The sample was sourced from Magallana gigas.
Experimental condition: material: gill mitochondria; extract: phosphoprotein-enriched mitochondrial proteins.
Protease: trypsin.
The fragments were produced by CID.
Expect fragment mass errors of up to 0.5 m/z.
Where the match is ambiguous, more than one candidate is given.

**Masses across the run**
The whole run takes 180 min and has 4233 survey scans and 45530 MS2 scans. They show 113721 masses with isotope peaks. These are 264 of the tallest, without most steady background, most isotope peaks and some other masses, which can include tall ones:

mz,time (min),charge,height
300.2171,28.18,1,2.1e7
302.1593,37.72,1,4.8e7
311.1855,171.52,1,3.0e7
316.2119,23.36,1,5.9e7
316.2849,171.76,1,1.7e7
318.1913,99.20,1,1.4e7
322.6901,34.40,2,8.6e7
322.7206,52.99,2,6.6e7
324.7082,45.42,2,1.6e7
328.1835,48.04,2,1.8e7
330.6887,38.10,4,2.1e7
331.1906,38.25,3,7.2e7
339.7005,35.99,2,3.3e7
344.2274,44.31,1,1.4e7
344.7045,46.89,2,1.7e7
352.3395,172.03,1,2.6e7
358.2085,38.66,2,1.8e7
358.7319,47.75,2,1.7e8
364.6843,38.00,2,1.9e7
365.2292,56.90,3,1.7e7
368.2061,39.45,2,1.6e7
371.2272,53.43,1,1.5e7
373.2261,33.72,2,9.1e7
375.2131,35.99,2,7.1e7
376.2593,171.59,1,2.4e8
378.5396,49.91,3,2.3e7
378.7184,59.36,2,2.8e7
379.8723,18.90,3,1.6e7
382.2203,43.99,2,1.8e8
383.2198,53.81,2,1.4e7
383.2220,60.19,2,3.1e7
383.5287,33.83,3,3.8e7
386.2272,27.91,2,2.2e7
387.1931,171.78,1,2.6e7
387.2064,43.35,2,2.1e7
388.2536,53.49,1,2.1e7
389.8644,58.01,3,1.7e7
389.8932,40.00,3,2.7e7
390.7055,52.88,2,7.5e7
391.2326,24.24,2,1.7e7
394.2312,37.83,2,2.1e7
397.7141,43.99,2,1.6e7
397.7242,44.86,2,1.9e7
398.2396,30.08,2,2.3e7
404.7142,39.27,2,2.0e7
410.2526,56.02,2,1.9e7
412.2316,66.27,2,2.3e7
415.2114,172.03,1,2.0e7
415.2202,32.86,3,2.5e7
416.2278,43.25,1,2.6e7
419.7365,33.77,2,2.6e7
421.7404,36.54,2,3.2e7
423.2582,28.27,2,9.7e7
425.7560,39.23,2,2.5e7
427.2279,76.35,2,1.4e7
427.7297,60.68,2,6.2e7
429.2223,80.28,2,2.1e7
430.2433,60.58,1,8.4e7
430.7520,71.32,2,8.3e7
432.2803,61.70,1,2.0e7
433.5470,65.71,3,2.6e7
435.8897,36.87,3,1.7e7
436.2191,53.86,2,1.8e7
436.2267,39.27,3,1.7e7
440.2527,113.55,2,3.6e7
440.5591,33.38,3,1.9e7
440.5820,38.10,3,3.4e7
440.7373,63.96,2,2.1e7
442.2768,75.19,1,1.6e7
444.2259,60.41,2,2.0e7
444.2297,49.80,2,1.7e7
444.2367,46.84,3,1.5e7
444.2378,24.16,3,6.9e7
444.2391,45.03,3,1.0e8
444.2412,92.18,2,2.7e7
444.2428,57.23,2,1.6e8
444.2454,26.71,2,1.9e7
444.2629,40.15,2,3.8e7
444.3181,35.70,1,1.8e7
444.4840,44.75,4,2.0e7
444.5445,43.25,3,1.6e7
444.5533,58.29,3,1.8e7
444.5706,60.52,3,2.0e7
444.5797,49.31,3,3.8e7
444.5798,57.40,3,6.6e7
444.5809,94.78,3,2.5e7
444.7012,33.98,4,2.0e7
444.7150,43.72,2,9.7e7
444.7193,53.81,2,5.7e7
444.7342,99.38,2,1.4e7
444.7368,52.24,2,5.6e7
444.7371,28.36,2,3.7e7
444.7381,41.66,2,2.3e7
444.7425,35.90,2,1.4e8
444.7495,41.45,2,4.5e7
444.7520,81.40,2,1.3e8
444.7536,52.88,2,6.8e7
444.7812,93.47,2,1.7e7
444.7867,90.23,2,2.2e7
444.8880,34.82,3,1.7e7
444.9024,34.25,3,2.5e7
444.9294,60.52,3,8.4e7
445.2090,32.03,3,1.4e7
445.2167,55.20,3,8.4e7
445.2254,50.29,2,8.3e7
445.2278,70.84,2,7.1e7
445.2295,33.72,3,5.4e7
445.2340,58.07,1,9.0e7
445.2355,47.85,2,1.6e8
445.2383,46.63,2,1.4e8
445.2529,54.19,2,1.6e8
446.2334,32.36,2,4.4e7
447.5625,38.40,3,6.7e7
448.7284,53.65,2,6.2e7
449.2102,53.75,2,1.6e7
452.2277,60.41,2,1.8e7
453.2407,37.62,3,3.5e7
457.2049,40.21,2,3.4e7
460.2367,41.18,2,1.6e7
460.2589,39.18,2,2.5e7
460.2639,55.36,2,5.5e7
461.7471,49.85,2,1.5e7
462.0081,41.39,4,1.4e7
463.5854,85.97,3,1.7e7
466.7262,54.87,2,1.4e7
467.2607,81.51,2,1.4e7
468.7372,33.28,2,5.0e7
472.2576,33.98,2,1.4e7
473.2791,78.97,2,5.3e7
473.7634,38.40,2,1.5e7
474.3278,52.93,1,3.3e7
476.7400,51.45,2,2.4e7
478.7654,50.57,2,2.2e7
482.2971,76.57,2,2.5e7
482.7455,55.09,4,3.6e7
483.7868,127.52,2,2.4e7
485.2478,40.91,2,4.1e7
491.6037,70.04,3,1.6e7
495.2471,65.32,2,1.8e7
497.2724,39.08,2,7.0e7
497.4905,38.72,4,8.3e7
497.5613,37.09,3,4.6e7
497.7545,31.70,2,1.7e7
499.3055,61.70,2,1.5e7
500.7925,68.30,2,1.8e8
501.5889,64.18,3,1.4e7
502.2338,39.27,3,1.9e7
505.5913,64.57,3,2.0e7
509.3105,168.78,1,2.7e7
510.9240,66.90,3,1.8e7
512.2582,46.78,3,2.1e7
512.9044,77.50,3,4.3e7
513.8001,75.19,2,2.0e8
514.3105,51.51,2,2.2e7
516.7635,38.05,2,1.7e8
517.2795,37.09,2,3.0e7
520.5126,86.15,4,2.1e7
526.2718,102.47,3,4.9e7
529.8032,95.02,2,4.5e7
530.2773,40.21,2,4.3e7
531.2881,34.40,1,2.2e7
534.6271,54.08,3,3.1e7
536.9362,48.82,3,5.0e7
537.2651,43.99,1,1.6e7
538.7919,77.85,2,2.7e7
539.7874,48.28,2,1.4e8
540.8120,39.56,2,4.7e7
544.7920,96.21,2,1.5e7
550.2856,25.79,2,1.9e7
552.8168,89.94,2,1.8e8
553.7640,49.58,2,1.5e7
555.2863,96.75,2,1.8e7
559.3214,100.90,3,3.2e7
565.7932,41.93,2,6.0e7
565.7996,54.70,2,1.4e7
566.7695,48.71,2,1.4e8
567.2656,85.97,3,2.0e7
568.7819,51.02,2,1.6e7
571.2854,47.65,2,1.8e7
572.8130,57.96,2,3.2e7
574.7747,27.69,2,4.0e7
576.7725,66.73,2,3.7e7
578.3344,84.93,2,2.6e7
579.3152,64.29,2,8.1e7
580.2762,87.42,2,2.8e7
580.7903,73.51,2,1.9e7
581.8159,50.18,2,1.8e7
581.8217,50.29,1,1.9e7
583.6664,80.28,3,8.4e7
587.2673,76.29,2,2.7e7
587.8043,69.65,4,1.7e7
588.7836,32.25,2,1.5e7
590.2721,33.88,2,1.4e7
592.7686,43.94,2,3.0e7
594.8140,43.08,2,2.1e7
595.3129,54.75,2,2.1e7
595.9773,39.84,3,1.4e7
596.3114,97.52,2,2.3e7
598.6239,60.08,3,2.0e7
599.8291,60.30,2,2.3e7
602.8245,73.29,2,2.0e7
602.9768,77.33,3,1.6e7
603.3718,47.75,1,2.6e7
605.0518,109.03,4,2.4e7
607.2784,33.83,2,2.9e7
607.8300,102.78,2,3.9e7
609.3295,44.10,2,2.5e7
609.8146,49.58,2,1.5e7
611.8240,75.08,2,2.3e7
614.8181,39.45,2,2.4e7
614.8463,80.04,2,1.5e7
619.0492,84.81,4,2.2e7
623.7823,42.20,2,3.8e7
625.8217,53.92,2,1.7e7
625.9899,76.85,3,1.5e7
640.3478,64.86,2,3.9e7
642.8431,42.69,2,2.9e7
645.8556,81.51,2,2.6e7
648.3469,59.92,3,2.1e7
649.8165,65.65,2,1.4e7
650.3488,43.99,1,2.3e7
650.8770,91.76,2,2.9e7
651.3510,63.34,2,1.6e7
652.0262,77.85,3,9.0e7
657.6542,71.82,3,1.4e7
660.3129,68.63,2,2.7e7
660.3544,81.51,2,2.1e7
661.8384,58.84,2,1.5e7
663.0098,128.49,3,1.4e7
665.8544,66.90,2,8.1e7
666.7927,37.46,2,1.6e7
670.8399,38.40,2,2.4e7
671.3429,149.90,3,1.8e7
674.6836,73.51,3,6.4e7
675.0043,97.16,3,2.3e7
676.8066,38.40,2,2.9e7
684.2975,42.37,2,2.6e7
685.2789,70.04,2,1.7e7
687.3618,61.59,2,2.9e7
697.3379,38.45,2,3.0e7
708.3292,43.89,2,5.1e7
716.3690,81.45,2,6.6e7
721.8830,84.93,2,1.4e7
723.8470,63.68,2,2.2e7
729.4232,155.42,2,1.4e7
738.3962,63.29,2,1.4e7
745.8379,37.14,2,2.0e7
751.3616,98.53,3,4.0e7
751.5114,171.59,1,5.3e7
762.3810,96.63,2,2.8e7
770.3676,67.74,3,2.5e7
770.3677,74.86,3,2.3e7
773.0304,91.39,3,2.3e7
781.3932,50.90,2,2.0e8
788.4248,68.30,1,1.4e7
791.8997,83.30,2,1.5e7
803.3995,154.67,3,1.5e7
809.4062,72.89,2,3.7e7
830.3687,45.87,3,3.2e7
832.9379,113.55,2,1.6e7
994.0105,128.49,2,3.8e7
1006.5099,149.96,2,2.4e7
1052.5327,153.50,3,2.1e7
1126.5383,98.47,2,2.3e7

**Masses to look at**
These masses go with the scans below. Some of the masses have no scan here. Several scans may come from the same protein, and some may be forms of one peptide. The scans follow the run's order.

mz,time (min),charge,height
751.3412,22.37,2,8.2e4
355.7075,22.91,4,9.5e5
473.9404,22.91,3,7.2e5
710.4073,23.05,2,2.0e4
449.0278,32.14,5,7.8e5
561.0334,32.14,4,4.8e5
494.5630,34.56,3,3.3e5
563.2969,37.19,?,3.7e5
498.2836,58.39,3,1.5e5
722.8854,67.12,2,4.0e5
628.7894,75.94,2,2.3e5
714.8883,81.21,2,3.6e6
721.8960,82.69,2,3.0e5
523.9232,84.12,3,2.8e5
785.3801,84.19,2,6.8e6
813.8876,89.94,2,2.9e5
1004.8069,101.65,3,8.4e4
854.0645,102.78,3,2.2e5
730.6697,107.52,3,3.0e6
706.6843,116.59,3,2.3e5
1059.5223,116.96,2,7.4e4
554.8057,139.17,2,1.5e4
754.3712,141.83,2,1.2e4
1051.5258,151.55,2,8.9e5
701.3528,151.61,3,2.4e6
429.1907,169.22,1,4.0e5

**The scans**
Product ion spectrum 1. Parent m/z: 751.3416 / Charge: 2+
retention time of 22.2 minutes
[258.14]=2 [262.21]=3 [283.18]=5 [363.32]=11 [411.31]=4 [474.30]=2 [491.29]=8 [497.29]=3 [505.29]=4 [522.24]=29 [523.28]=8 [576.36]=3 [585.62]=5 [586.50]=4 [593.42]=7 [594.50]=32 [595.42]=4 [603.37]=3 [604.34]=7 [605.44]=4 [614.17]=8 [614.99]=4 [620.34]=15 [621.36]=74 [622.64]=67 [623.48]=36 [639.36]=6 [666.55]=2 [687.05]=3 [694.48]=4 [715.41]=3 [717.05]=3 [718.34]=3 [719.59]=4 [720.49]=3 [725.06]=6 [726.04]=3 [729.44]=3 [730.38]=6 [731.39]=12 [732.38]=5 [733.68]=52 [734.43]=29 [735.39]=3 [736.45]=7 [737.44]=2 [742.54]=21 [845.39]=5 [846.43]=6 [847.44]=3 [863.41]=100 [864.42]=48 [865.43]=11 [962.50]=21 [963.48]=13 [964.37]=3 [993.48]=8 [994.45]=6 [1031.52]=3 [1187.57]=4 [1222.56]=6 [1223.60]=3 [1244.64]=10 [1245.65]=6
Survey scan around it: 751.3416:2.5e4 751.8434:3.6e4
Annotation: 262.21 -> y2 | 363.32 -> y3 | 491.29 -> y4 | 620.34 -> y5 | 863.41 -> y7 | 962.50 -> y8 | 1187.57 -> y10 | 594.50 -> y10^2 | 1244.64 -> y11 | 622.64 -> y11^2 | 687.05 -> y12^2 | 258.14 -> b2 | 639.36 -> b6 | 474.30 -> y4-17 | 603.37 -> y5-17 | 730.38 -> y6-18 | 731.39 -> y6-17 | 845.39 -> y7-18 | 846.43 -> y7-17 | 522.24 -> b5-18 | 621.36 -> b6-18 | 736.45 -> b7-18 | 993.48 -> b9-18 | 1222.56 -> b11-18 | 742.54 -> precursor-18^2 | 732.38 -> y6-17 isotope | 847.44 -> y7-17 isotope | 864.42 -> y7 isotope | 963.48 -> y8 isotope | 1245.65 -> y11 isotope
Proposed peptide: EQGPQVDQEQTDK
How sure: 0.99
Source protein: aldehyde dehydrogenase (NAD(+)) (CGI_10012671, K1QNT7, Magallana gigas)

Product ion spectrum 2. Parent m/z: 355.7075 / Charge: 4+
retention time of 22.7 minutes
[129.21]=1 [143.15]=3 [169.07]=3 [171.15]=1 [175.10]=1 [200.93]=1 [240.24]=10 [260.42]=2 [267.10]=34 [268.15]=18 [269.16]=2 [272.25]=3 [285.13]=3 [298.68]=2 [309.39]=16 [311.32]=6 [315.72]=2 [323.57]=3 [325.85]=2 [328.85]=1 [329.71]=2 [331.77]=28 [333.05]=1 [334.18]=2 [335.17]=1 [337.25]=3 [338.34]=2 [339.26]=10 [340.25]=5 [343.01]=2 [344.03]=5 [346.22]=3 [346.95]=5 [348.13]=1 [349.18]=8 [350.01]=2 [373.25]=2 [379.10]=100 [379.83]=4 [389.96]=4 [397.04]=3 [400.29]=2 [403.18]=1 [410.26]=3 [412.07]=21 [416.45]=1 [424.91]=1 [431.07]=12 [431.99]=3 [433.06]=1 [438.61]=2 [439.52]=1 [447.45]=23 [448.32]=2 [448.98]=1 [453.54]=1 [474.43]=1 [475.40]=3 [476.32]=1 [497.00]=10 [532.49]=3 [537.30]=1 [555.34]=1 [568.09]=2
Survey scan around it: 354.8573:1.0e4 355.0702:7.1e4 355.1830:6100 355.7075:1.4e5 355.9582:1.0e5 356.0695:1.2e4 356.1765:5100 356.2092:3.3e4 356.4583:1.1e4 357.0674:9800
Annotation: 272.25 -> y2 | 389.96 -> y6^2 | 447.45 -> y7^2 | 497.00 -> y8^2 | 331.77 -> y8^3 | 532.49 -> y9^2 | 379.10 -> y10^3 | 412.07 -> y11^3 | 431.07 -> y12^3 | 169.07 -> b2-18 | 339.26 -> b4-18
Proposed peptide: EGVAAVDKLHKPR
How sure: 0.99
Source protein: LEM domain-containing protein (A0A8W8LRI5, Magallana gigas)

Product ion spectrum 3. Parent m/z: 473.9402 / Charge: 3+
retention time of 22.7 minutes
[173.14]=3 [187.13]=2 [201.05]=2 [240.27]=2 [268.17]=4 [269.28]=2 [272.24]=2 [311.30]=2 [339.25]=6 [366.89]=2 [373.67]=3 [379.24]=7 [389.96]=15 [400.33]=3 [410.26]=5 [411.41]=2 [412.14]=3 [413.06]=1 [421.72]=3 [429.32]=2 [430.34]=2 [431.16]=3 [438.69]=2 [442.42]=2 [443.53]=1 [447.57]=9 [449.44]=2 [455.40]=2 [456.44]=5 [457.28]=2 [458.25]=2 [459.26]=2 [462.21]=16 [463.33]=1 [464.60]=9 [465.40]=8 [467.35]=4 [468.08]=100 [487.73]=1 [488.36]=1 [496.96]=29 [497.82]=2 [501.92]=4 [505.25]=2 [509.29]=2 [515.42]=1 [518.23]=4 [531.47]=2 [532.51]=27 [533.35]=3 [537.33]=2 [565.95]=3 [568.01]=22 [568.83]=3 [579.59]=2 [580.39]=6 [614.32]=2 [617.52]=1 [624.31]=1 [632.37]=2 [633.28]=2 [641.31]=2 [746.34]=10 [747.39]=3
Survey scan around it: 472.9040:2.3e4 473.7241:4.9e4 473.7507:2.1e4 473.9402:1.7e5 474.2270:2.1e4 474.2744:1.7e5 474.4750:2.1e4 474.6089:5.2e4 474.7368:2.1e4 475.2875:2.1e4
Same neutral mass as scan 2, in a different charge state and at about the same time. Shared peaks include scan 2's y6^2, y7^2, y8^2 and y9^2.
Annotation: 400.33 -> y3 | 389.96 -> y6^2 | 447.57 -> y7^2 | 496.96 -> y8^2 | 532.51 -> y9^2 | 568.01 -> y10^2 | 268.17 -> b3-18 | 468.08 -> precursor-18^3
Proposed peptide: EGVAAVDKLHKPR
How sure: 0.99
Source protein: LEM domain-containing protein (A0A8W8LRI5, Magallana gigas)

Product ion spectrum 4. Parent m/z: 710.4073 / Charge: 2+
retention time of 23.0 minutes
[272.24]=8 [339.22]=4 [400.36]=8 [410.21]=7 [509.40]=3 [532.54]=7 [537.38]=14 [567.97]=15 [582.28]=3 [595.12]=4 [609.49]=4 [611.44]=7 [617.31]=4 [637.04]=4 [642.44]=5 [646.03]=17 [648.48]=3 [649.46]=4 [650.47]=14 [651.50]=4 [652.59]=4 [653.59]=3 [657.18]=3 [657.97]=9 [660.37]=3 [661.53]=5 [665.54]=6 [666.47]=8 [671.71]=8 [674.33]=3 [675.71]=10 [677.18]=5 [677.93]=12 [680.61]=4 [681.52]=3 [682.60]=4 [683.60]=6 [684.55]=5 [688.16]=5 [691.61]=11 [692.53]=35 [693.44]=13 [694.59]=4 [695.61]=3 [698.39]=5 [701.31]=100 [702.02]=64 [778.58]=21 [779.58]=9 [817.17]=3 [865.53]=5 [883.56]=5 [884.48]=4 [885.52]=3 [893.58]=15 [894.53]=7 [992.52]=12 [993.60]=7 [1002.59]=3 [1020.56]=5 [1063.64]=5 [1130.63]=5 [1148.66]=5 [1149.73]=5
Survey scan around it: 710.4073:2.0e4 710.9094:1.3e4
Annotation: 272.24 -> y2 | 400.36 -> y3 | 537.38 -> y4 | 650.47 -> y5 | 778.58 -> y6 | 893.58 -> y7 | 1063.64 -> y9 | 567.97 -> y10^2 | 646.03 -> y12^2 | 642.44 -> b7 | 883.56 -> b9 | 1020.56 -> b10 | 1148.66 -> b11 | 339.22 -> b4-18 | 410.21 -> b5-18 | 509.40 -> b6-18 | 865.53 -> b9-18 | 1002.59 -> b10-18 | 1130.63 -> b11-18 | 992.52 -> y8 or a10 | 701.31 -> precursor-18^2 | 651.50 -> y5 isotope | 779.58 -> y6 isotope | 894.53 -> y7 isotope
Proposed peptide: EGVAAVDKLHKPR
How sure: 0.99
Source protein: LEM domain-containing protein (A0A8W8LRI5, Magallana gigas)

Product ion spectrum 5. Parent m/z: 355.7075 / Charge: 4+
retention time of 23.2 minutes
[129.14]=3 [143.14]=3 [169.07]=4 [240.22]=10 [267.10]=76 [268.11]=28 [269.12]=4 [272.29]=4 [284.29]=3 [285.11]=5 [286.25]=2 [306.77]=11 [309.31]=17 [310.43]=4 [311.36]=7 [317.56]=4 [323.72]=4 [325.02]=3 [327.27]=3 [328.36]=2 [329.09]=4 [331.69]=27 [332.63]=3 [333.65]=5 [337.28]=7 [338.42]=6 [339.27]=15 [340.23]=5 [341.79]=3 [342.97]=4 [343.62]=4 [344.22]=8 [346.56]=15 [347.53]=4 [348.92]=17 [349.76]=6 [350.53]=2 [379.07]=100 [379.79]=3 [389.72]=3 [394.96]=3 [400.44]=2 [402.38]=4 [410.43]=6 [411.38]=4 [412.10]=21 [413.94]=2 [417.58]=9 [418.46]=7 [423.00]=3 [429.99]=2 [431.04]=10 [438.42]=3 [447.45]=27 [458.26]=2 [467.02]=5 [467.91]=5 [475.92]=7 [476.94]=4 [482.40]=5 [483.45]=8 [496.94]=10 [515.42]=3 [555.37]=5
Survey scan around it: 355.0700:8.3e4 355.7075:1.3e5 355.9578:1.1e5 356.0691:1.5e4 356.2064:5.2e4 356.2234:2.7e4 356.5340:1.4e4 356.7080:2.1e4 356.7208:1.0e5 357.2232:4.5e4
Same precursor as scan 2. The peaks in common include that scan's y7^2, y8^2, y8^3, y10^3, y11^3 and y12^3.
Annotation: 447.45 -> y7^2 | 496.94 -> y8^2 | 331.69 -> y8^3 | 379.07 -> y10^3 | 412.10 -> y11^3 | 431.04 -> y12^3 | 339.27 -> b4-18
Proposed peptide: EGVAAVDKLHKPR
How sure: 0.99
Source protein: LEM domain-containing protein (A0A8W8LRI5, Magallana gigas)

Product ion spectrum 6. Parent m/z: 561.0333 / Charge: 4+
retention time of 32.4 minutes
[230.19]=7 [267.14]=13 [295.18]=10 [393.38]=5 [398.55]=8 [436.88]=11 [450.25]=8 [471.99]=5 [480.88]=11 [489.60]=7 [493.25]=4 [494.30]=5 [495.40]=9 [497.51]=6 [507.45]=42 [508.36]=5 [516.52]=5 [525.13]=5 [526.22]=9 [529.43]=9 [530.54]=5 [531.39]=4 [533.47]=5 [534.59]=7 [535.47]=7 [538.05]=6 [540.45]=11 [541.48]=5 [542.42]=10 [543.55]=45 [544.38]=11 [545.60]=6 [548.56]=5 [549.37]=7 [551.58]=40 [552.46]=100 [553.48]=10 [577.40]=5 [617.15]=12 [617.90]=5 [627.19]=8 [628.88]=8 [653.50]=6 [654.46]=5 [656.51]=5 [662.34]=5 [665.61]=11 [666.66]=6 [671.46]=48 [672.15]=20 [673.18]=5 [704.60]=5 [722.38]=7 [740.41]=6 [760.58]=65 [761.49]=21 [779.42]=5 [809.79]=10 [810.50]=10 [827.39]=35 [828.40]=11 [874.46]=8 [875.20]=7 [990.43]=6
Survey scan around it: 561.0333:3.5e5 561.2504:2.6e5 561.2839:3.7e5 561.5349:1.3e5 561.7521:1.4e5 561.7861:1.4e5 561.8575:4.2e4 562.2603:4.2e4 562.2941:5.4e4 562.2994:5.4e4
Annotation: 497.51 -> y4 | 398.55 -> y10^3 | 436.88 -> y11^3 | 760.58 -> y13^2 | 507.45 -> y13^3 | 809.79 -> y14^2 | 540.45 -> y14^3 | 874.46 -> y15^2 | 617.15 -> y16^3 | 671.46 -> y17^3 | 230.19 -> b2 | 393.38 -> b3 | 494.30 -> b4 | 722.38 -> b6
Proposed peptide: TKYTEVPDDEERSPPPKPR
How sure: 0.98
Source protein: LEM domain-containing protein (A0A8W8LRI5, Magallana gigas)

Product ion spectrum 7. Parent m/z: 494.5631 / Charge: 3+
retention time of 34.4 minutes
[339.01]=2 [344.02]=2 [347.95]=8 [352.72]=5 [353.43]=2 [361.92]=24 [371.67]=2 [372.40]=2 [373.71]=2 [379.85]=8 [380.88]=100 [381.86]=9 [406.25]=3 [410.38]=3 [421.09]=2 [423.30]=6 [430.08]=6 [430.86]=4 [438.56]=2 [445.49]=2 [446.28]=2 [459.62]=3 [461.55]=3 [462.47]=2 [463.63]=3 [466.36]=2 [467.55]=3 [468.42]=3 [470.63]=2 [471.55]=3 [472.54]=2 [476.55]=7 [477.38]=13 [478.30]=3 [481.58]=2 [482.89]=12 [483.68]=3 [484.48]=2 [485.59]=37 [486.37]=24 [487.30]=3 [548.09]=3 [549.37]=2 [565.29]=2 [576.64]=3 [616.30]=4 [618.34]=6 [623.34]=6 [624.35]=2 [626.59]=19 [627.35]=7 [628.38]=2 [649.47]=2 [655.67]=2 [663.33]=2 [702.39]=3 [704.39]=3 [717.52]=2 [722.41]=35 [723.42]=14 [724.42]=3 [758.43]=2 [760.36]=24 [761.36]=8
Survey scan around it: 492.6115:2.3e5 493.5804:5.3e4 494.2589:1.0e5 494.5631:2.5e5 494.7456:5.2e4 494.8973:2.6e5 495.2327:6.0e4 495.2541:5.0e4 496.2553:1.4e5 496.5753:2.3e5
Annotation: 663.33 -> y5 | 760.36 -> y6 | 380.88 -> y6^2 | 626.59 -> y10^2 | 623.34 -> b5 | 722.41 -> b6 | 361.92 -> b6^2 | 477.38 -> b4-17 | 478.30 -> b4-17 isotope | 624.35 -> b5 isotope | 723.42 -> b6 isotope | 761.36 -> y6 isotope
Proposed peptide: TKYTEVPDDEER
How sure: 0.90
Source protein: LEM domain-containing protein (A0A8W8LRI5, Magallana gigas)

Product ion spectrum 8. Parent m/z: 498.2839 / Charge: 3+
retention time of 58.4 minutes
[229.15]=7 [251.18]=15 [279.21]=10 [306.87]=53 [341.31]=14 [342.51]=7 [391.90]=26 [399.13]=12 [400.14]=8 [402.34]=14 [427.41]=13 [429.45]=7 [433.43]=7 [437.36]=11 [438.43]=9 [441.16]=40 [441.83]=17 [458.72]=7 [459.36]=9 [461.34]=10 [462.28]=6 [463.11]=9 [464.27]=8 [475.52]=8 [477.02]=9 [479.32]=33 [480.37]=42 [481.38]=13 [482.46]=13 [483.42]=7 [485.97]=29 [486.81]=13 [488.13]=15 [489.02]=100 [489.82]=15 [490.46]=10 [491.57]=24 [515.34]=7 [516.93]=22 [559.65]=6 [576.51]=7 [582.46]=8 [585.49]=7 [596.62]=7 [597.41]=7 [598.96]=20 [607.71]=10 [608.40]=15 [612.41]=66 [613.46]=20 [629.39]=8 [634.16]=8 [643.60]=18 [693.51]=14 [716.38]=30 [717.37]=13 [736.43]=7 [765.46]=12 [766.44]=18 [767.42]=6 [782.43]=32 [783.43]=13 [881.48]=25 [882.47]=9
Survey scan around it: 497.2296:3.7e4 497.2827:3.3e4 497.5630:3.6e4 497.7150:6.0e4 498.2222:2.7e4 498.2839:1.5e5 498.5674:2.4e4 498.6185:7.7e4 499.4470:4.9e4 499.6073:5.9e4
Annotation: 402.34 -> y3 | 515.34 -> y4 | 612.41 -> y5 | 516.93 -> y9^2 | 585.49 -> y10^2 | 461.34 -> b4 | 782.43 -> b7 | 391.90 -> b7^2 | 881.48 -> b8 | 441.16 -> b8^2 | 576.51 -> y10-18^2 | 613.46 -> y5 isotope | 783.43 -> b7 isotope | 882.47 -> b8 isotope
Proposed peptide: [-17.0265]-QVIHPSHVPIVQR
How sure: 0.99
Source protein: Citramalyl-CoA lyase, mitochondrial (CGI_10013789, K1Q0S7, Magallana gigas)

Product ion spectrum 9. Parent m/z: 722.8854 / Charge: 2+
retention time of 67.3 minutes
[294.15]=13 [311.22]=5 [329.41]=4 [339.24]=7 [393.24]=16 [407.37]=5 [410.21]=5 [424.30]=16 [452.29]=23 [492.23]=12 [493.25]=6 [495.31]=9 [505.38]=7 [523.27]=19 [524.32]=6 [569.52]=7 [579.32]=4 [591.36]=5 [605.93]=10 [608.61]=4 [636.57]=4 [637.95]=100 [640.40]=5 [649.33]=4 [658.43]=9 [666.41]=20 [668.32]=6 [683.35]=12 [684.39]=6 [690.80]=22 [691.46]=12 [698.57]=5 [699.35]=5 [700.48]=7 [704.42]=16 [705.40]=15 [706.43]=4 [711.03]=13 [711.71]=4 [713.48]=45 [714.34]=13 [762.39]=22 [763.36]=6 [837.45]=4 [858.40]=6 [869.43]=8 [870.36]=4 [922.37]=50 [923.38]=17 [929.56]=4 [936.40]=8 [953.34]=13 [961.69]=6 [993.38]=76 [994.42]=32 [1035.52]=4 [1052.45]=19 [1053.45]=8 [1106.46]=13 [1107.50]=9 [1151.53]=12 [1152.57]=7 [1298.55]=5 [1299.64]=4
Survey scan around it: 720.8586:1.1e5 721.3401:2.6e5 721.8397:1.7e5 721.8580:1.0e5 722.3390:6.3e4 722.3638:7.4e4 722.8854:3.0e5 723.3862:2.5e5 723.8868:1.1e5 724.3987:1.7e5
Annotation: 294.15 -> y2 | 393.24 -> y3 | 492.23 -> y4 | 591.36 -> y5 | 762.39 -> y7 | 922.37 -> y8 | 993.38 -> y9 | 1106.46 -> y10 | 637.95 -> y12^2 | 666.41 -> y13^2 | 339.24 -> b4 | 452.29 -> b5 | 523.27 -> b6 | 683.35 -> b7 | 953.34 -> b10 | 1052.45 -> b11 | 1151.53 -> b12 | 1298.55 -> b13 | 505.38 -> b6-18 | 837.45 -> b9-17 | 936.40 -> b10-17 | 1035.52 -> b11-17 | 311.22 -> a4 | 424.30 -> a5 | 495.31 -> a6 | 713.48 -> precursor-18^2 | 493.25 -> y4 isotope | 524.32 -> b6 isotope | 684.39 -> b7 isotope | 763.36 -> y7 isotope | 923.38 -> y8 isotope | 994.42 -> y9 isotope | 1053.45 -> b11 isotope | 1107.50 -> y10 isotope | 1152.57 -> b12 isotope | 1299.64 -> b13 isotope
Proposed peptide: LGPALAC[+57.0215]GNVVVM[+15.9949]K
How sure: 0.99
Source protein: aldehyde dehydrogenase (NAD(+)) (CGI_10012671, K1QNT7, Magallana gigas)

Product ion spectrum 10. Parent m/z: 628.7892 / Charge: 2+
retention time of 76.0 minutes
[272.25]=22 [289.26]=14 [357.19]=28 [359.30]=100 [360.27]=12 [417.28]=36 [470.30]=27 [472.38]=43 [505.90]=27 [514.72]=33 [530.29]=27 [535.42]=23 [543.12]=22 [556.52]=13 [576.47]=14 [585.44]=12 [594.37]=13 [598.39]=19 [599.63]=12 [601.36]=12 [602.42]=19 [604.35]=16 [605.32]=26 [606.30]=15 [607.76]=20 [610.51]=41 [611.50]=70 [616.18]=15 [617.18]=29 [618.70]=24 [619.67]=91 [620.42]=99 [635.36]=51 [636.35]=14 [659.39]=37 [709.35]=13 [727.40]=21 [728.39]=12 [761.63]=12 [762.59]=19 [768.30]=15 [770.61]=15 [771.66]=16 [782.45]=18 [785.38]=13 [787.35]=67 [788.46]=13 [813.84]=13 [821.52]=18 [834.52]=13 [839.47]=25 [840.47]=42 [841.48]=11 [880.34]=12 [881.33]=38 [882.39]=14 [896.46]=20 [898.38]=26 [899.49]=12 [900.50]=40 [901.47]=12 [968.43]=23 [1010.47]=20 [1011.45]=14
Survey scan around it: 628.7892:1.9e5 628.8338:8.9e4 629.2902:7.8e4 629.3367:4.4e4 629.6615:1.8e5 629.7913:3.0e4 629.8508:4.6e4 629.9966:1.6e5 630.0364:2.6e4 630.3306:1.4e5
Annotation: 272.25 -> y2 | 359.30 -> y3 | 472.38 -> y4 | 635.36 -> y5 | 782.45 -> y6 | 839.47 -> y7 | 896.46 -> y8 | 1010.47 -> y9 | 505.90 -> y9^2 | 785.38 -> b7 | 898.38 -> b8 | 768.30 -> b7-17 | 880.34 -> b8-18 | 881.33 -> b8-17 | 968.43 -> b9-17 | 619.67 -> precursor-18^2 | 360.27 -> y3 isotope | 636.35 -> y5 isotope | 882.39 -> b8-17 isotope | 899.49 -> b8 isotope | 1011.45 -> y9 isotope
Proposed peptide: MDNGGFYISPR
How sure: 0.99
Source protein: Tyrosine-protein kinase (CGI_10015065, K1QZ25, Magallana gigas)

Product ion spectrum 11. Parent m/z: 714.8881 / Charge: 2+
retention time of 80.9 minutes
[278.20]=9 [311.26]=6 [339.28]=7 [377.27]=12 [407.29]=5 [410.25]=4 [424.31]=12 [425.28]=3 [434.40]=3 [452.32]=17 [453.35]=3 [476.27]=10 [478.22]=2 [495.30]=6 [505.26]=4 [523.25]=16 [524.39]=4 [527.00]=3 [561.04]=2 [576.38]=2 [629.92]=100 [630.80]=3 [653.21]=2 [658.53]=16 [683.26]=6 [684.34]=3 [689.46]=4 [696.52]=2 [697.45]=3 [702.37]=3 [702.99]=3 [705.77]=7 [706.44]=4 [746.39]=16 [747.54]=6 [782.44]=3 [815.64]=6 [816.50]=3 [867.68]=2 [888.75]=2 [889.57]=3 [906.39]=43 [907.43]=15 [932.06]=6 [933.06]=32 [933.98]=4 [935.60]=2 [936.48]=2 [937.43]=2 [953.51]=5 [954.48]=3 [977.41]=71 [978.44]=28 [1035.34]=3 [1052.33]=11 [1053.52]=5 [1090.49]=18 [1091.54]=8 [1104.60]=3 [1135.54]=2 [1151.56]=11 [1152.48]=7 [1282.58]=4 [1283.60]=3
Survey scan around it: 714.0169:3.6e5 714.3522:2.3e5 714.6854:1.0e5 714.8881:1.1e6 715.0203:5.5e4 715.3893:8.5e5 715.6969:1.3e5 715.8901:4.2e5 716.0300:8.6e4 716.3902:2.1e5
Compared with scan 9, the neutral mass is about 15.99 Da lighter. Recurring here: scan 9's b4, b5, b6, b7, b10, b11 and b12. Moved by the same mass: scan 9's b13 to 1282.58, y2 to 278.20, y3 to 377.27, y4 to 476.27, y7 to 746.39.
Annotation: 278.20 -> y2 | 377.27 -> y3 | 476.27 -> y4 | 689.46 -> y6 | 746.39 -> y7 | 906.39 -> y8 | 977.41 -> y9 | 1090.49 -> y10 | 629.92 -> y12^2 | 658.53 -> y13^2 | 339.28 -> b4 | 452.32 -> b5 | 523.25 -> b6 | 683.26 -> b7 | 953.51 -> b10 | 1052.33 -> b11 | 1151.56 -> b12 | 1282.58 -> b13 | 505.26 -> b6-18 | 936.48 -> b10-17 | 311.26 -> a4 | 424.31 -> a5 | 495.30 -> a6 | 453.35 -> b5 isotope | 524.39 -> b6 isotope | 684.34 -> b7 isotope | 747.54 -> y7 isotope | 907.43 -> y8 isotope | 954.48 -> b10 isotope | 978.44 -> y9 isotope | 1053.52 -> b11 isotope | 1091.54 -> y10 isotope | 1152.48 -> b12 isotope | 1283.60 -> b13 isotope
Proposed peptide: LGPALAC[+57.0215]GNVVVMK
How sure: 0.99
Source protein: aldehyde dehydrogenase (NAD(+)) (CGI_10012671, K1QNT7, Magallana gigas)

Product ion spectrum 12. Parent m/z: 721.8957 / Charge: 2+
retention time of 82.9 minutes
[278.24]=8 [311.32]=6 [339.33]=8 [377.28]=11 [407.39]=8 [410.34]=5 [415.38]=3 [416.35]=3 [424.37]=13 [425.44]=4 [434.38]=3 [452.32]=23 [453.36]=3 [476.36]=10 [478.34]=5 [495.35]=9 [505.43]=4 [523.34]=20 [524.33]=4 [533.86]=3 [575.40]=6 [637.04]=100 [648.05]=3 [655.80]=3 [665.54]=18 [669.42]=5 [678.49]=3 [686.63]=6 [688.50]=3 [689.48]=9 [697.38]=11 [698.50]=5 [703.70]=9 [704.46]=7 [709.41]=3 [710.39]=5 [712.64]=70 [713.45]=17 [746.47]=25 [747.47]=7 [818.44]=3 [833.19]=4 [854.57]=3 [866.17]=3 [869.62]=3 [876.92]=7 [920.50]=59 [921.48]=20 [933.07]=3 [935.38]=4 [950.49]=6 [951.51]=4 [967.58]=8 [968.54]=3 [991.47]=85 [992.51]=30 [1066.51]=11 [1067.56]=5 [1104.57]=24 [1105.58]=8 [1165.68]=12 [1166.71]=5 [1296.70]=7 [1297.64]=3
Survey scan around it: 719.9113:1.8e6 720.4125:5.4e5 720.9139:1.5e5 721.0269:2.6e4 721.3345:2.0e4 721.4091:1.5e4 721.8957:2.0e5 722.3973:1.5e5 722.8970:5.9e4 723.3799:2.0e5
Relative to scan 11, this peptide measures about 14.02 Da heavier. Shared peaks include that scan's b4, b5, b6, y2, y3, y4, y6 and y7. Shifted by that mass: that scan's b7 to 697.38, b10 to 967.58, b11 to 1066.51, b12 to 1165.68, b13 to 1296.70.
Annotation: 278.24 -> y2 | 377.28 -> y3 | 476.36 -> y4 | 575.40 -> y5 | 689.48 -> y6 | 746.47 -> y7 | 920.50 -> y8 | 991.47 -> y9 | 1104.57 -> y10 | 637.04 -> y12^2 | 665.54 -> y13^2 | 339.33 -> b4 | 452.32 -> b5 | 523.34 -> b6 | 697.38 -> b7 | 967.58 -> b10 | 1066.51 -> b11 | 1165.68 -> b12 | 1296.70 -> b13 | 434.38 -> b5-18 | 505.43 -> b6-18 | 950.49 -> b10-17 | 311.32 -> a4 | 424.37 -> a5 | 495.35 -> a6 | 669.42 -> a7 | 712.64 -> precursor-18^2 | 453.36 -> b5 isotope | 524.33 -> b6 isotope | 698.50 -> b7 isotope | 747.47 -> y7 isotope | 921.48 -> y8 isotope | 951.51 -> b10-17 isotope | 968.54 -> b10 isotope | 992.51 -> y9 isotope | 1067.56 -> b11 isotope | 1105.58 -> y10 isotope | 1166.71 -> b12 isotope | 1297.64 -> b13 isotope
Proposed peptide: LGPALAC[+71.0371]GNVVVMK
How sure: 0.75
Source protein: aldehyde dehydrogenase (NAD(+)) (CGI_10012671, K1QNT7, Magallana gigas), if the peptide is right

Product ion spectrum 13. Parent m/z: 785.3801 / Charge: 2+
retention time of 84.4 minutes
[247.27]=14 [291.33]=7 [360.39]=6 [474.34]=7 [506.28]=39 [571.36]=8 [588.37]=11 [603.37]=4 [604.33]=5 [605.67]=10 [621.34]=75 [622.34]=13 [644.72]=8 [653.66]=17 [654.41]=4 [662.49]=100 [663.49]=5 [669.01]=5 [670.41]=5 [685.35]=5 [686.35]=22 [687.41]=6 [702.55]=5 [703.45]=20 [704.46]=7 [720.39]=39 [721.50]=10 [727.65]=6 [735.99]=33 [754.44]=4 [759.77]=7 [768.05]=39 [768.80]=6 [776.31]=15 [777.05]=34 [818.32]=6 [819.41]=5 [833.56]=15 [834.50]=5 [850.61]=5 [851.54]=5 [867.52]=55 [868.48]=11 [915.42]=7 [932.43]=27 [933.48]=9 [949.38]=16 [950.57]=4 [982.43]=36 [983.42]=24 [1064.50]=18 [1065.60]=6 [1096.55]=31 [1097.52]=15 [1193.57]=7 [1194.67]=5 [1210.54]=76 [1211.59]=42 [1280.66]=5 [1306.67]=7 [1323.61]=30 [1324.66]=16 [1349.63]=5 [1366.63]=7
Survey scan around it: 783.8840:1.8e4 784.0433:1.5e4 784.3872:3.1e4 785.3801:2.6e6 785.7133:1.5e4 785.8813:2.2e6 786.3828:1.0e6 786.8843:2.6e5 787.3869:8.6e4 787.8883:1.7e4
Annotation: 291.33 -> y3 | 506.28 -> y5 | 621.34 -> y6 | 720.39 -> y7 | 867.52 -> y8 | 982.43 -> y9 | 1096.55 -> y10 | 1210.54 -> y11 | 605.67 -> y11^2 | 1323.61 -> y12 | 662.49 -> y12^2 | 735.99 -> y13^2 | 247.27 -> b2 | 360.39 -> b3 | 474.34 -> b4 | 588.37 -> b5 | 703.45 -> b6 | 949.38 -> b8 | 1064.50 -> b9 | 1366.63 -> b12 | 603.37 -> y6-18 | 604.33 -> y6-17 | 1193.57 -> y11-17 | 1306.67 -> y12-17 | 571.36 -> b5-17 | 685.35 -> b6-18 | 686.35 -> b6-17 | 932.43 -> b8-17 | 1349.63 -> b12-17 | 776.31 -> precursor-18^2 | 622.34 -> y6 isotope | 687.41 -> b6-17 isotope | 704.46 -> b6 isotope | 721.50 -> y7 isotope | 868.48 -> y8 isotope | 933.48 -> b8-17 isotope | 950.57 -> b8 isotope | 983.42 -> y9 isotope | 1065.60 -> b9 isotope | 1097.52 -> y10 isotope | 1194.67 -> y11-17 isotope | 1211.59 -> y11 isotope | 1324.66 -> y12 isotope
Proposed peptide: VFINNDFVDSQSGK
How sure: 0.99
Source protein: aldehyde dehydrogenase (NAD(+)) (CGI_10012671, K1QNT7, Magallana gigas)

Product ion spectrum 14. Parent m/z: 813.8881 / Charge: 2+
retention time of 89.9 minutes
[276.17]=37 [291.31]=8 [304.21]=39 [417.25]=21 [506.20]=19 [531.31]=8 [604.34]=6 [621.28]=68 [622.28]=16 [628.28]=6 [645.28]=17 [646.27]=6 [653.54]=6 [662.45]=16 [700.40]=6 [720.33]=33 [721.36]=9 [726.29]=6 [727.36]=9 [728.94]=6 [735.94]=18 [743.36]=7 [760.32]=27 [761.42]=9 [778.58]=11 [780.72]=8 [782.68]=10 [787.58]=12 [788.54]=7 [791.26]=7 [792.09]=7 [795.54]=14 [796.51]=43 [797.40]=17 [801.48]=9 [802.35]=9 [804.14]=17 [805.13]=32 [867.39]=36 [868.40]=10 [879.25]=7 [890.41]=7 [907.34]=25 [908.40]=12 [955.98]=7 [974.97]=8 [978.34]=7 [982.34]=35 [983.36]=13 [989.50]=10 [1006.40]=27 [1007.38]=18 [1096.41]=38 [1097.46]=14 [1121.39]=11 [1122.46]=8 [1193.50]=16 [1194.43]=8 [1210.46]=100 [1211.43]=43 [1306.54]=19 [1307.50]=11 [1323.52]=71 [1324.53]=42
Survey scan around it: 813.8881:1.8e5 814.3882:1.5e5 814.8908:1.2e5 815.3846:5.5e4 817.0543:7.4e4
Compared with scan 13, the neutral mass is about 57.02 Da heavier. Recurring here: scan 13's y7, y8, y9, y10, y11, y12, y12^2 and y13^2. Shifted by that mass: scan 13's b2 to 304.21, b3 to 417.25, b4 to 531.31, b5 to 645.28, b6 to 760.32.
Annotation: 291.31 -> y3 | 506.20 -> y5 | 621.28 -> y6 | 720.33 -> y7 | 867.39 -> y8 | 982.34 -> y9 | 1096.41 -> y10 | 1210.46 -> y11 | 1323.52 -> y12 | 662.45 -> y12^2 | 735.94 -> y13^2 | 304.21 -> b2 | 417.25 -> b3 | 531.31 -> b4 | 645.28 -> b5 | 760.32 -> b6 | 907.34 -> b7 | 1006.40 -> b8 | 1121.39 -> b9 | 604.34 -> y6-17 | 1193.50 -> y11-17 | 1306.54 -> y12-17 | 628.28 -> b5-17 | 743.36 -> b6-17 | 890.41 -> b7-17 | 989.50 -> b8-17 | 276.17 -> a2 | 805.13 -> precursor-18^2 | 622.28 -> y6 isotope | 646.27 -> b5 isotope | 721.36 -> y7 isotope | 761.42 -> b6 isotope | 868.40 -> y8 isotope | 908.40 -> b7 isotope | 983.36 -> y9 isotope | 1007.38 -> b8 isotope | 1097.46 -> y10 isotope | 1122.46 -> b9 isotope | 1194.43 -> y11-17 isotope | 1211.43 -> y11 isotope | 1307.50 -> y12-17 isotope | 1324.53 -> y12 isotope
Proposed peptide: [+57.0215]-VFINNDFVDSQSGK
How sure: 0.55
Source protein: aldehyde dehydrogenase (NAD(+)) (CGI_10012671, K1QNT7, Magallana gigas), if the peptide is right

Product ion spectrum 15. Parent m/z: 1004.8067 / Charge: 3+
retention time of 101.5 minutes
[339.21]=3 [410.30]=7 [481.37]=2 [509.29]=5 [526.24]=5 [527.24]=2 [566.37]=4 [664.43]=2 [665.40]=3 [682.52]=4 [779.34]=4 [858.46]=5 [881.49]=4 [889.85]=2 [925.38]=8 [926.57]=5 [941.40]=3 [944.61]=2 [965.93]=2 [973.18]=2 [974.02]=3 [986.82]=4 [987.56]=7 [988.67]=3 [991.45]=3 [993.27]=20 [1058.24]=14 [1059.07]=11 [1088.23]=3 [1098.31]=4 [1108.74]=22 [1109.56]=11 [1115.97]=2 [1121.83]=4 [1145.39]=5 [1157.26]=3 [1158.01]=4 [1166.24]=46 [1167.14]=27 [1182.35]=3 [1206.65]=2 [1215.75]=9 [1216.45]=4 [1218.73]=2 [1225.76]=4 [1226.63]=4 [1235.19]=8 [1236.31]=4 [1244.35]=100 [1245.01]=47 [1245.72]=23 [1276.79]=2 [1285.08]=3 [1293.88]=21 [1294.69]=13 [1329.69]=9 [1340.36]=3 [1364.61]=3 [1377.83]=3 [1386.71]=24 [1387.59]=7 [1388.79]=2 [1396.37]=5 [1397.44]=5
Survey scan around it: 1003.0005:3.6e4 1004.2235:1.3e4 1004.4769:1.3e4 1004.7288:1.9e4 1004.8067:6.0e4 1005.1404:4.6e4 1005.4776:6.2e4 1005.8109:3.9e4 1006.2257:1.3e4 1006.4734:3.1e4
Annotation: 925.38 -> y8 | 1276.79 -> y11 | 965.93 -> y17^2 | 1058.24 -> y19^2 | 1108.74 -> y20^2 | 1166.24 -> y21^2 | 1215.75 -> y22^2 | 1244.35 -> y23^2 | 1293.88 -> y24^2 | 526.24 -> b5 | 1235.19 -> y23-18^2 | 339.21 -> b3-17 | 410.30 -> b4-17 | 509.29 -> b5-17 | 664.43 -> b7-18 | 665.40 -> b7-17 | 779.34 -> b8-18 | 881.49 -> b9-17 | 527.24 -> b5 isotope | 926.57 -> y8 isotope
Proposed peptide: QINAVGVDTPSTDYGMSSTYPC[+57.0215]HTLLGK
How sure: 0.90
Source protein: Kynurenine formamidase (A0A8W8MSI9, Magallana gigas)

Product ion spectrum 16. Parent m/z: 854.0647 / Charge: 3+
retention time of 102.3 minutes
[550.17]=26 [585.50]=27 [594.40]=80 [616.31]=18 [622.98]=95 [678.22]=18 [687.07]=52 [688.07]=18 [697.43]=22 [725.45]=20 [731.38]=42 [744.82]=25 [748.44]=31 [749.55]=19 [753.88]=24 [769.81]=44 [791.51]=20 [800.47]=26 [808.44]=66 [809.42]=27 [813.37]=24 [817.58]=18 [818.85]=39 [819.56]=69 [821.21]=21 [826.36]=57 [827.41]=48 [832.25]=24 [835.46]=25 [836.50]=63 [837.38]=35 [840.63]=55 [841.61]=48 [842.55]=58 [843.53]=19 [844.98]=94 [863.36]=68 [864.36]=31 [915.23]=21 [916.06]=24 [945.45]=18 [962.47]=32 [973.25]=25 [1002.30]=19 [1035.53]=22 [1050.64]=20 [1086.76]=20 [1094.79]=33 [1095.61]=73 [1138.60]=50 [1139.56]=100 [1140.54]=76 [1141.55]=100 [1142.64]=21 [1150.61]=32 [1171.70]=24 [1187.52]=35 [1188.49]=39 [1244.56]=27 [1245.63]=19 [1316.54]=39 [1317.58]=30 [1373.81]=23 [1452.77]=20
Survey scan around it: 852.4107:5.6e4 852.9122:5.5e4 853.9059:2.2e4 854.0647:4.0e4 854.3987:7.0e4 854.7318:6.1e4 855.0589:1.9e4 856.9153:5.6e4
Relative to scan 1, the neutral mass is about 1058.50 Da heavier. Recurring here: that scan's y7, y8, y10, y11, y11^2 and y12^2. Moved by the same mass: that scan's b2 to 1316.54 (b12 here).
Annotation: 748.44 -> y6 | 863.36 -> y7 | 962.47 -> y8 | 1187.52 -> y10 | 1244.56 -> y11 | 622.98 -> y11^2 | 687.07 -> y12^2 | 808.44 -> y14^2 | 973.25 -> y17^2 | 1094.79 -> y19^2 | 616.31 -> b6 | 731.38 -> b7 | 945.45 -> b9 | 1188.49 -> b11 | 1316.54 -> b12 | 1035.53 -> b19^2 | 826.36 -> b8-18 | 749.55 -> y6 isotope | 864.36 -> y7 isotope | 1245.63 -> y11 isotope | 1317.58 -> b12 isotope
Proposed peptide: TVGNPFDLTNEQGPQVDQEQTDK
How sure: 0.90
Source protein: aldehyde dehydrogenase (NAD(+)) (CGI_10012671, K1QNT7, Magallana gigas)

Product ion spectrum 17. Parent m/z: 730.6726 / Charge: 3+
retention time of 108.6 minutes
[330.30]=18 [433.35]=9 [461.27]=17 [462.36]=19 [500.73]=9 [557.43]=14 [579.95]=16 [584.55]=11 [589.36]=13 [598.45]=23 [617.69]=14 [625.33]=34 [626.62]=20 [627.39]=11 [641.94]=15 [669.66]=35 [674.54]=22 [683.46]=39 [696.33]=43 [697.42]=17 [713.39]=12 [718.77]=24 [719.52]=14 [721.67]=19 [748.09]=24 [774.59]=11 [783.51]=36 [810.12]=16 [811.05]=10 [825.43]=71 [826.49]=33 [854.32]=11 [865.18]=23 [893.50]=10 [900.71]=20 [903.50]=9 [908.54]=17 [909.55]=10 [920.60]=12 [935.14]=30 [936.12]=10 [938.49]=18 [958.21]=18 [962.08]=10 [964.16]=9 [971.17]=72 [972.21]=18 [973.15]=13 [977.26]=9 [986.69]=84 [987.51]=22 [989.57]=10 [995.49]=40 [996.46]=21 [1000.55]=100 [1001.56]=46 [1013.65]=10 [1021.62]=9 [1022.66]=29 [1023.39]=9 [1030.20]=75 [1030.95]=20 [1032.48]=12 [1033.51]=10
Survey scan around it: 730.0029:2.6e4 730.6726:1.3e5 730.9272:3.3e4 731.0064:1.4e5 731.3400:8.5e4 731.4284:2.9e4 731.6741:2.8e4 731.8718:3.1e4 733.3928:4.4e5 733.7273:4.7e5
Annotation: 462.36 -> y4 | 625.33 -> y5 | 696.33 -> y6 | 825.43 -> y7 | 938.49 -> y8 | 995.49 -> y9 | 579.95 -> y10^2 | 900.71 -> y16^2 | 958.21 -> y17^2 | 986.69 -> y18^2 | 1030.20 -> y19^2 | 903.50 -> b9 | 1032.48 -> b10 | 598.45 -> b11^2 | 683.46 -> b13^2 | 748.09 -> b14^2 | 783.51 -> b15^2 | 865.18 -> b16^2 | 908.54 -> b17^2 | 1022.66 -> b19^2 | 697.42 -> y6 isotope | 826.49 -> y7 isotope | 996.46 -> y9 isotope | 1033.51 -> b10 isotope
Proposed peptide: MSGN[+0.9840]GRELGEYGLEAYSEVK
How sure: 0.90
Source protein: aldehyde dehydrogenase (NAD(+)) (CGI_10012671, K1QNT7, Magallana gigas)

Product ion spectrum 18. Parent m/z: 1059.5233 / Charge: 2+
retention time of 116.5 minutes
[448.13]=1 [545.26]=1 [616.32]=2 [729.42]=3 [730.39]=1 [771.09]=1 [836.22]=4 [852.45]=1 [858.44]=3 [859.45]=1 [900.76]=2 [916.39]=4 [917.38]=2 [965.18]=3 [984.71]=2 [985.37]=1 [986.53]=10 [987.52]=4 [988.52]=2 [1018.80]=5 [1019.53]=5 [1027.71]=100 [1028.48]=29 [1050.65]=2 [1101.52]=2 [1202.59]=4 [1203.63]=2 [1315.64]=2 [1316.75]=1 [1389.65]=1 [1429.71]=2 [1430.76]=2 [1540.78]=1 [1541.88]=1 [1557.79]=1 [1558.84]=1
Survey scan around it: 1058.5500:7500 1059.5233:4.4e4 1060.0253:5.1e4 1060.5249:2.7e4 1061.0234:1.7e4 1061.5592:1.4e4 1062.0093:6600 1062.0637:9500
Annotation: 545.26 -> y4 | 616.32 -> y5 | 729.42 -> y6 | 858.44 -> y7 | 986.53 -> y8 | 1101.52 -> y9 | 1202.59 -> y10 | 1429.71 -> y12 | 836.22 -> y14^2 | 965.18 -> y16^2 | 448.13 -> b3 | 916.39 -> b7 | 1389.65 -> b11 | 1050.65 -> precursor-18^2 | 730.39 -> y6 isotope | 859.45 -> y7 isotope | 917.38 -> b7 isotope | 987.52 -> y8 isotope | 1203.63 -> y10 isotope | 1430.76 -> y12 isotope
Proposed peptide: [+42.0106]-M[+15.9949]EEIQNLTDKELAEQLR
How sure: 0.99
Source protein: LEM domain-containing protein (A0A8W8LRI5, Magallana gigas)

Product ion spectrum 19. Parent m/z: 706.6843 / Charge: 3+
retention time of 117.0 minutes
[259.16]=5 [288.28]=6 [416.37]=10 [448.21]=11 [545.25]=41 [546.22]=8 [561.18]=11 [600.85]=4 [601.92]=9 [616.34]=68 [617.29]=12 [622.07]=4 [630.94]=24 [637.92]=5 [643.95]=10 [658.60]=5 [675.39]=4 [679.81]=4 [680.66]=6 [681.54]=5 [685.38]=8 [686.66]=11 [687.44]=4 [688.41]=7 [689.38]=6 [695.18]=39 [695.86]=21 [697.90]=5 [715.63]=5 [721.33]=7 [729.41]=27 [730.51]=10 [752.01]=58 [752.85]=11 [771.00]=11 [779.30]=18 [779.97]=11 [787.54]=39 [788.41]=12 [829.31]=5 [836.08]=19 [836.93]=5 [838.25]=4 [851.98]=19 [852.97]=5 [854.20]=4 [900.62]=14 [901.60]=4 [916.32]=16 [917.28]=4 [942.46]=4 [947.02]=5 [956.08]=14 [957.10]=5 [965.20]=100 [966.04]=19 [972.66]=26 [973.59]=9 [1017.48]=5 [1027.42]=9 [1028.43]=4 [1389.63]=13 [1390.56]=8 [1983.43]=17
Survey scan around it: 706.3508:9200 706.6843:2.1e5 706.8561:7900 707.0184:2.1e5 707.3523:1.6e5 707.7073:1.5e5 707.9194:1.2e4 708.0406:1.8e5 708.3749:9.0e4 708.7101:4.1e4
Same neutral mass as scan 18, in a different charge state and at about the same time. Shared peaks include scan 18's b3, b7, b11, y4, y5, y6, y14^2 and y16^2.
Annotation: 288.28 -> y2 | 416.37 -> y3 | 545.25 -> y4 | 616.34 -> y5 | 729.41 -> y6 | 601.92 -> y10^2 | 658.60 -> y11^2 | 715.63 -> y12^2 | 779.30 -> y13^2 | 836.08 -> y14^2 | 900.62 -> y15^2 | 600.85 -> y15^3 | 965.20 -> y16^2 | 643.95 -> y16^3 | 448.21 -> b3 | 561.18 -> b4 | 916.32 -> b7 | 1017.48 -> b8 | 630.94 -> b10^2 | 1389.63 -> b11 | 695.18 -> b11^2 | 752.01 -> b12^2 | 787.54 -> b13^2 | 851.98 -> b14^2 | 972.66 -> b16^2 | 956.08 -> y16-18^2 | 546.22 -> y4 isotope | 617.29 -> y5 isotope | 730.51 -> y6 isotope | 917.28 -> b7 isotope | 1390.56 -> b11 isotope
Proposed peptide: [+42.0106]-M[+15.9949]EEIQNLTDKELAEQLR
How sure: 0.98
Source protein: LEM domain-containing protein (A0A8W8LRI5, Magallana gigas)

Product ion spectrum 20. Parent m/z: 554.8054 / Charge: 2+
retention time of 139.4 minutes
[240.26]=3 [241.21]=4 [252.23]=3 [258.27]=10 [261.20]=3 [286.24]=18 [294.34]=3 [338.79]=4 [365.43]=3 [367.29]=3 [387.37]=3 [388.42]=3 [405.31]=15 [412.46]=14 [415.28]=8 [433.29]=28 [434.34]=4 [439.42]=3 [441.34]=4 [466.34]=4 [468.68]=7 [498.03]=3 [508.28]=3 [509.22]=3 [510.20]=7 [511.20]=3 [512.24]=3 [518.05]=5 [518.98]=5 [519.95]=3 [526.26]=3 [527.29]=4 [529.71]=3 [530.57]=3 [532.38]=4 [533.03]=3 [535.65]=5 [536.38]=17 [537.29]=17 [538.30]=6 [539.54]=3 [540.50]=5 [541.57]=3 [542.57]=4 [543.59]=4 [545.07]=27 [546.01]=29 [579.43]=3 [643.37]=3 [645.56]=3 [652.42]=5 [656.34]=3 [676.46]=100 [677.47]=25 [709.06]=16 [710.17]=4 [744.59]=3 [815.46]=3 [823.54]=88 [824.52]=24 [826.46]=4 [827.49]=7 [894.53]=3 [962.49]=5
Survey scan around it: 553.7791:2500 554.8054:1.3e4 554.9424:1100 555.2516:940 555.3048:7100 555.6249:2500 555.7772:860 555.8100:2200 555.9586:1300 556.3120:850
Annotation: 294.34 -> y2 | 466.34 -> y4 | 579.43 -> y5 | 676.46 -> y6 | 823.54 -> y7 | 412.46 -> y7^2 | 286.24 -> b3 | 433.29 -> b4 | 643.37 -> b6 | 744.59 -> b7 | 815.46 -> b8 | 962.49 -> b9 | 415.28 -> b4-18 | 258.27 -> a3 | 405.31 -> a4 | 546.01 -> precursor-18^2 | 434.34 -> b4 isotope | 677.47 -> y6 isotope | 824.52 -> y7 isotope
Proposed peptide: N[+0.9840]GIFPLTAFK
How sure: 0.98
Source protein: Protein kinase domain-containing protein (A0A8W8J4P3, Magallana gigas)

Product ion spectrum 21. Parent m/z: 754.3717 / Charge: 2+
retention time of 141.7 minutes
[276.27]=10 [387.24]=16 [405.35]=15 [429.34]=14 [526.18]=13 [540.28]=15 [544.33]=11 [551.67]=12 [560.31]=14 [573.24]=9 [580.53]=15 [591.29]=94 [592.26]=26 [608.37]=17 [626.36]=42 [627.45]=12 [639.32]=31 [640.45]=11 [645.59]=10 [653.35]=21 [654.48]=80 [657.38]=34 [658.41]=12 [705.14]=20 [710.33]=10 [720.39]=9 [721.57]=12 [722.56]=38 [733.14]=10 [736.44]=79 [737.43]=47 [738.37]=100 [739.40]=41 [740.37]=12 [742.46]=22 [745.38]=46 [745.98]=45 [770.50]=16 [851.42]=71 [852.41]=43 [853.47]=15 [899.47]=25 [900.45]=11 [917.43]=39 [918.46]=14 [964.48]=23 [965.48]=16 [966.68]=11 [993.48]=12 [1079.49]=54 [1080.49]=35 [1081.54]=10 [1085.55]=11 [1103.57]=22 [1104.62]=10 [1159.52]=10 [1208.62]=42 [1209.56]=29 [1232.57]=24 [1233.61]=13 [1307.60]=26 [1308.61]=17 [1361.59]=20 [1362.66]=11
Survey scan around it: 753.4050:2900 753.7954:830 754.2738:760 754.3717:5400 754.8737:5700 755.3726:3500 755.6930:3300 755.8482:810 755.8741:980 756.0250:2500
Annotation: no assignments
Proposed peptide: no reliable match

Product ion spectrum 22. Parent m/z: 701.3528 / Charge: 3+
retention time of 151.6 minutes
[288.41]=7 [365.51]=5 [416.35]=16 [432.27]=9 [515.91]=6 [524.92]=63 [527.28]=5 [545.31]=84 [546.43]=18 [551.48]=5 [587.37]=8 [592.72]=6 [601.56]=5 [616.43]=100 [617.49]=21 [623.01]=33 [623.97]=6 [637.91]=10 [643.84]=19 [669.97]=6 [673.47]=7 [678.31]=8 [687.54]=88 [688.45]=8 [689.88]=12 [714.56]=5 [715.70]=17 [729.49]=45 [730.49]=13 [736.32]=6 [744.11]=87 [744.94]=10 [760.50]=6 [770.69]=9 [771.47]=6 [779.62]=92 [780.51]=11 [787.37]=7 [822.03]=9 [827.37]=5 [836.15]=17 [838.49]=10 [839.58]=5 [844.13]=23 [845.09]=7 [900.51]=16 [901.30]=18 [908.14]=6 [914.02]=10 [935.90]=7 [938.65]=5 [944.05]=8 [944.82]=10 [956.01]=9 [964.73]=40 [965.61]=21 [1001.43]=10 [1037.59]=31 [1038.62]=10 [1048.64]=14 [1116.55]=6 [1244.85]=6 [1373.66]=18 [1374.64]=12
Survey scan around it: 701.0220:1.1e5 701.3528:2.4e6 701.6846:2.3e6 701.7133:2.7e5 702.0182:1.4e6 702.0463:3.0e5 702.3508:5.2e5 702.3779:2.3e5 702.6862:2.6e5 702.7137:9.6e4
Against scan 19, the neutral mass is about 15.99 Da lighter. Recurring here: scan 19's y2, y3, y5, y6, y12^2, y14^2 and y16^3. Shifted by that mass, divided by the ion's charge: scan 19's b3 to 432.27, b8 to 1001.43, b10^2 to 623.01, b11 to 1373.66, b11^2 to 687.54.
Annotation: 288.41 -> y2 | 416.35 -> y3 | 616.43 -> y5 | 729.49 -> y6 | 365.51 -> y6^2 | 551.48 -> y9^2 | 715.70 -> y12^2 | 836.15 -> y14^2 | 643.84 -> y16^3 | 432.27 -> b3 | 673.47 -> b5 | 787.37 -> b6 | 1001.43 -> b8 | 1116.55 -> b9 | 1244.85 -> b10 | 623.01 -> b10^2 | 1373.66 -> b11 | 687.54 -> b11^2 | 744.11 -> b12^2 | 844.13 -> b14^2 | 908.14 -> b15^2 | 964.73 -> b16^2 | 678.31 -> b11-18^2 | 545.31 -> b4 or y4 | 770.69 -> b13-18^2 or y13-18^2 | 779.62 -> y13^2 or b13^2 | 900.51 -> b7 or y15^2 | 617.49 -> y5 isotope | 730.49 -> y6 isotope | 1374.64 -> b11 isotope
Proposed peptide: [+42.0106]-MEEIQNLTDKELAEQLR
How sure: 0.99
Source protein: LEM domain-containing protein (A0A8W8LRI5, Magallana gigas)

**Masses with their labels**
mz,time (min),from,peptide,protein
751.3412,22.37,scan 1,EQGPQVDQEQTDK,aldehyde dehydrogenase (NAD(+)) (K1QNT7)
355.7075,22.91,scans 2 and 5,EGVAAVDKLHKPR,LEM domain-containing protein (A0A8W8LRI5)
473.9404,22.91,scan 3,EGVAAVDKLHKPR,LEM domain-containing protein (A0A8W8LRI5)
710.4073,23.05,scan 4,EGVAAVDKLHKPR,LEM domain-containing protein (A0A8W8LRI5)
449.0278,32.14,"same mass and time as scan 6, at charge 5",TKYTEVPDDEERSPPPKPR,LEM domain-containing protein (A0A8W8LRI5)
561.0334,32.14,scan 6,TKYTEVPDDEERSPPPKPR,LEM domain-containing protein (A0A8W8LRI5)
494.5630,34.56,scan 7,TKYTEVPDDEER,LEM domain-containing protein (A0A8W8LRI5)
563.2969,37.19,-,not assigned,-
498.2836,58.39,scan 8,[-17.0265]-QVIHPSHVPIVQR,"Citramalyl-CoA lyase, mitochondrial (K1Q0S7)"
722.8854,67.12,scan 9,LGPALAC[+57.0215]GNVVVM[+15.9949]K,aldehyde dehydrogenase (NAD(+)) (K1QNT7)
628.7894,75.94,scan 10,MDNGGFYISPR,Tyrosine-protein kinase (K1QZ25)
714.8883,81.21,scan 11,LGPALAC[+57.0215]GNVVVMK,aldehyde dehydrogenase (NAD(+)) (K1QNT7)
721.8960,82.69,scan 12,LGPALAC[+71.0371]GNVVVMK (uncertain),"aldehyde dehydrogenase (NAD(+)) (K1QNT7), if the peptide is right"
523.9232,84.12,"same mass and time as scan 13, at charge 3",VFINNDFVDSQSGK,aldehyde dehydrogenase (NAD(+)) (K1QNT7)
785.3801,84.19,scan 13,VFINNDFVDSQSGK,aldehyde dehydrogenase (NAD(+)) (K1QNT7)
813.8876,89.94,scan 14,[+57.0215]-VFINNDFVDSQSGK (uncertain),"aldehyde dehydrogenase (NAD(+)) (K1QNT7), if the peptide is right"
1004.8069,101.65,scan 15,QINAVGVDTPSTDYGMSSTYPC[+57.0215]HTLLGK,Kynurenine formamidase (A0A8W8MSI9)
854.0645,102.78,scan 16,TVGNPFDLTNEQGPQVDQEQTDK,aldehyde dehydrogenase (NAD(+)) (K1QNT7)
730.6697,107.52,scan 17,MSGN[+0.9840]GRELGEYGLEAYSEVK,aldehyde dehydrogenase (NAD(+)) (K1QNT7)
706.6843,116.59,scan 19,[+42.0106]-M[+15.9949]EEIQNLTDKELAEQLR,LEM domain-containing protein (A0A8W8LRI5)
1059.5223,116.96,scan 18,[+42.0106]-M[+15.9949]EEIQNLTDKELAEQLR,LEM domain-containing protein (A0A8W8LRI5)
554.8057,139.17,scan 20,N[+0.9840]GIFPLTAFK,Protein kinase domain-containing protein (A0A8W8J4P3)
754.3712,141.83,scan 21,not assigned,-
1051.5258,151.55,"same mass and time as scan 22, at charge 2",[+42.0106]-MEEIQNLTDKELAEQLR,LEM domain-containing protein (A0A8W8LRI5)
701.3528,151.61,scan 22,[+42.0106]-MEEIQNLTDKELAEQLR,LEM domain-containing protein (A0A8W8LRI5)
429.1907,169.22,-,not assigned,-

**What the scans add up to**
- Scans 1, 9, 11, 13, 16 and 17: 5 peptides of aldehyde dehydrogenase (NAD(+)) (CGI_10012671, K1QNT7, Magallana gigas). These scans cover residues 41-54, 198-211, 349-371 and 489-508 of its 519 residues. Scans 12 and 14 may belong here too.
- Scans 2, 3, 4, 5, 6, 7, 18, 19 and 22: 4 peptides of LEM domain-containing protein (A0A8W8LRI5, Magallana gigas). These scans cover residues 1-17 and 43-74 of its 164 residues.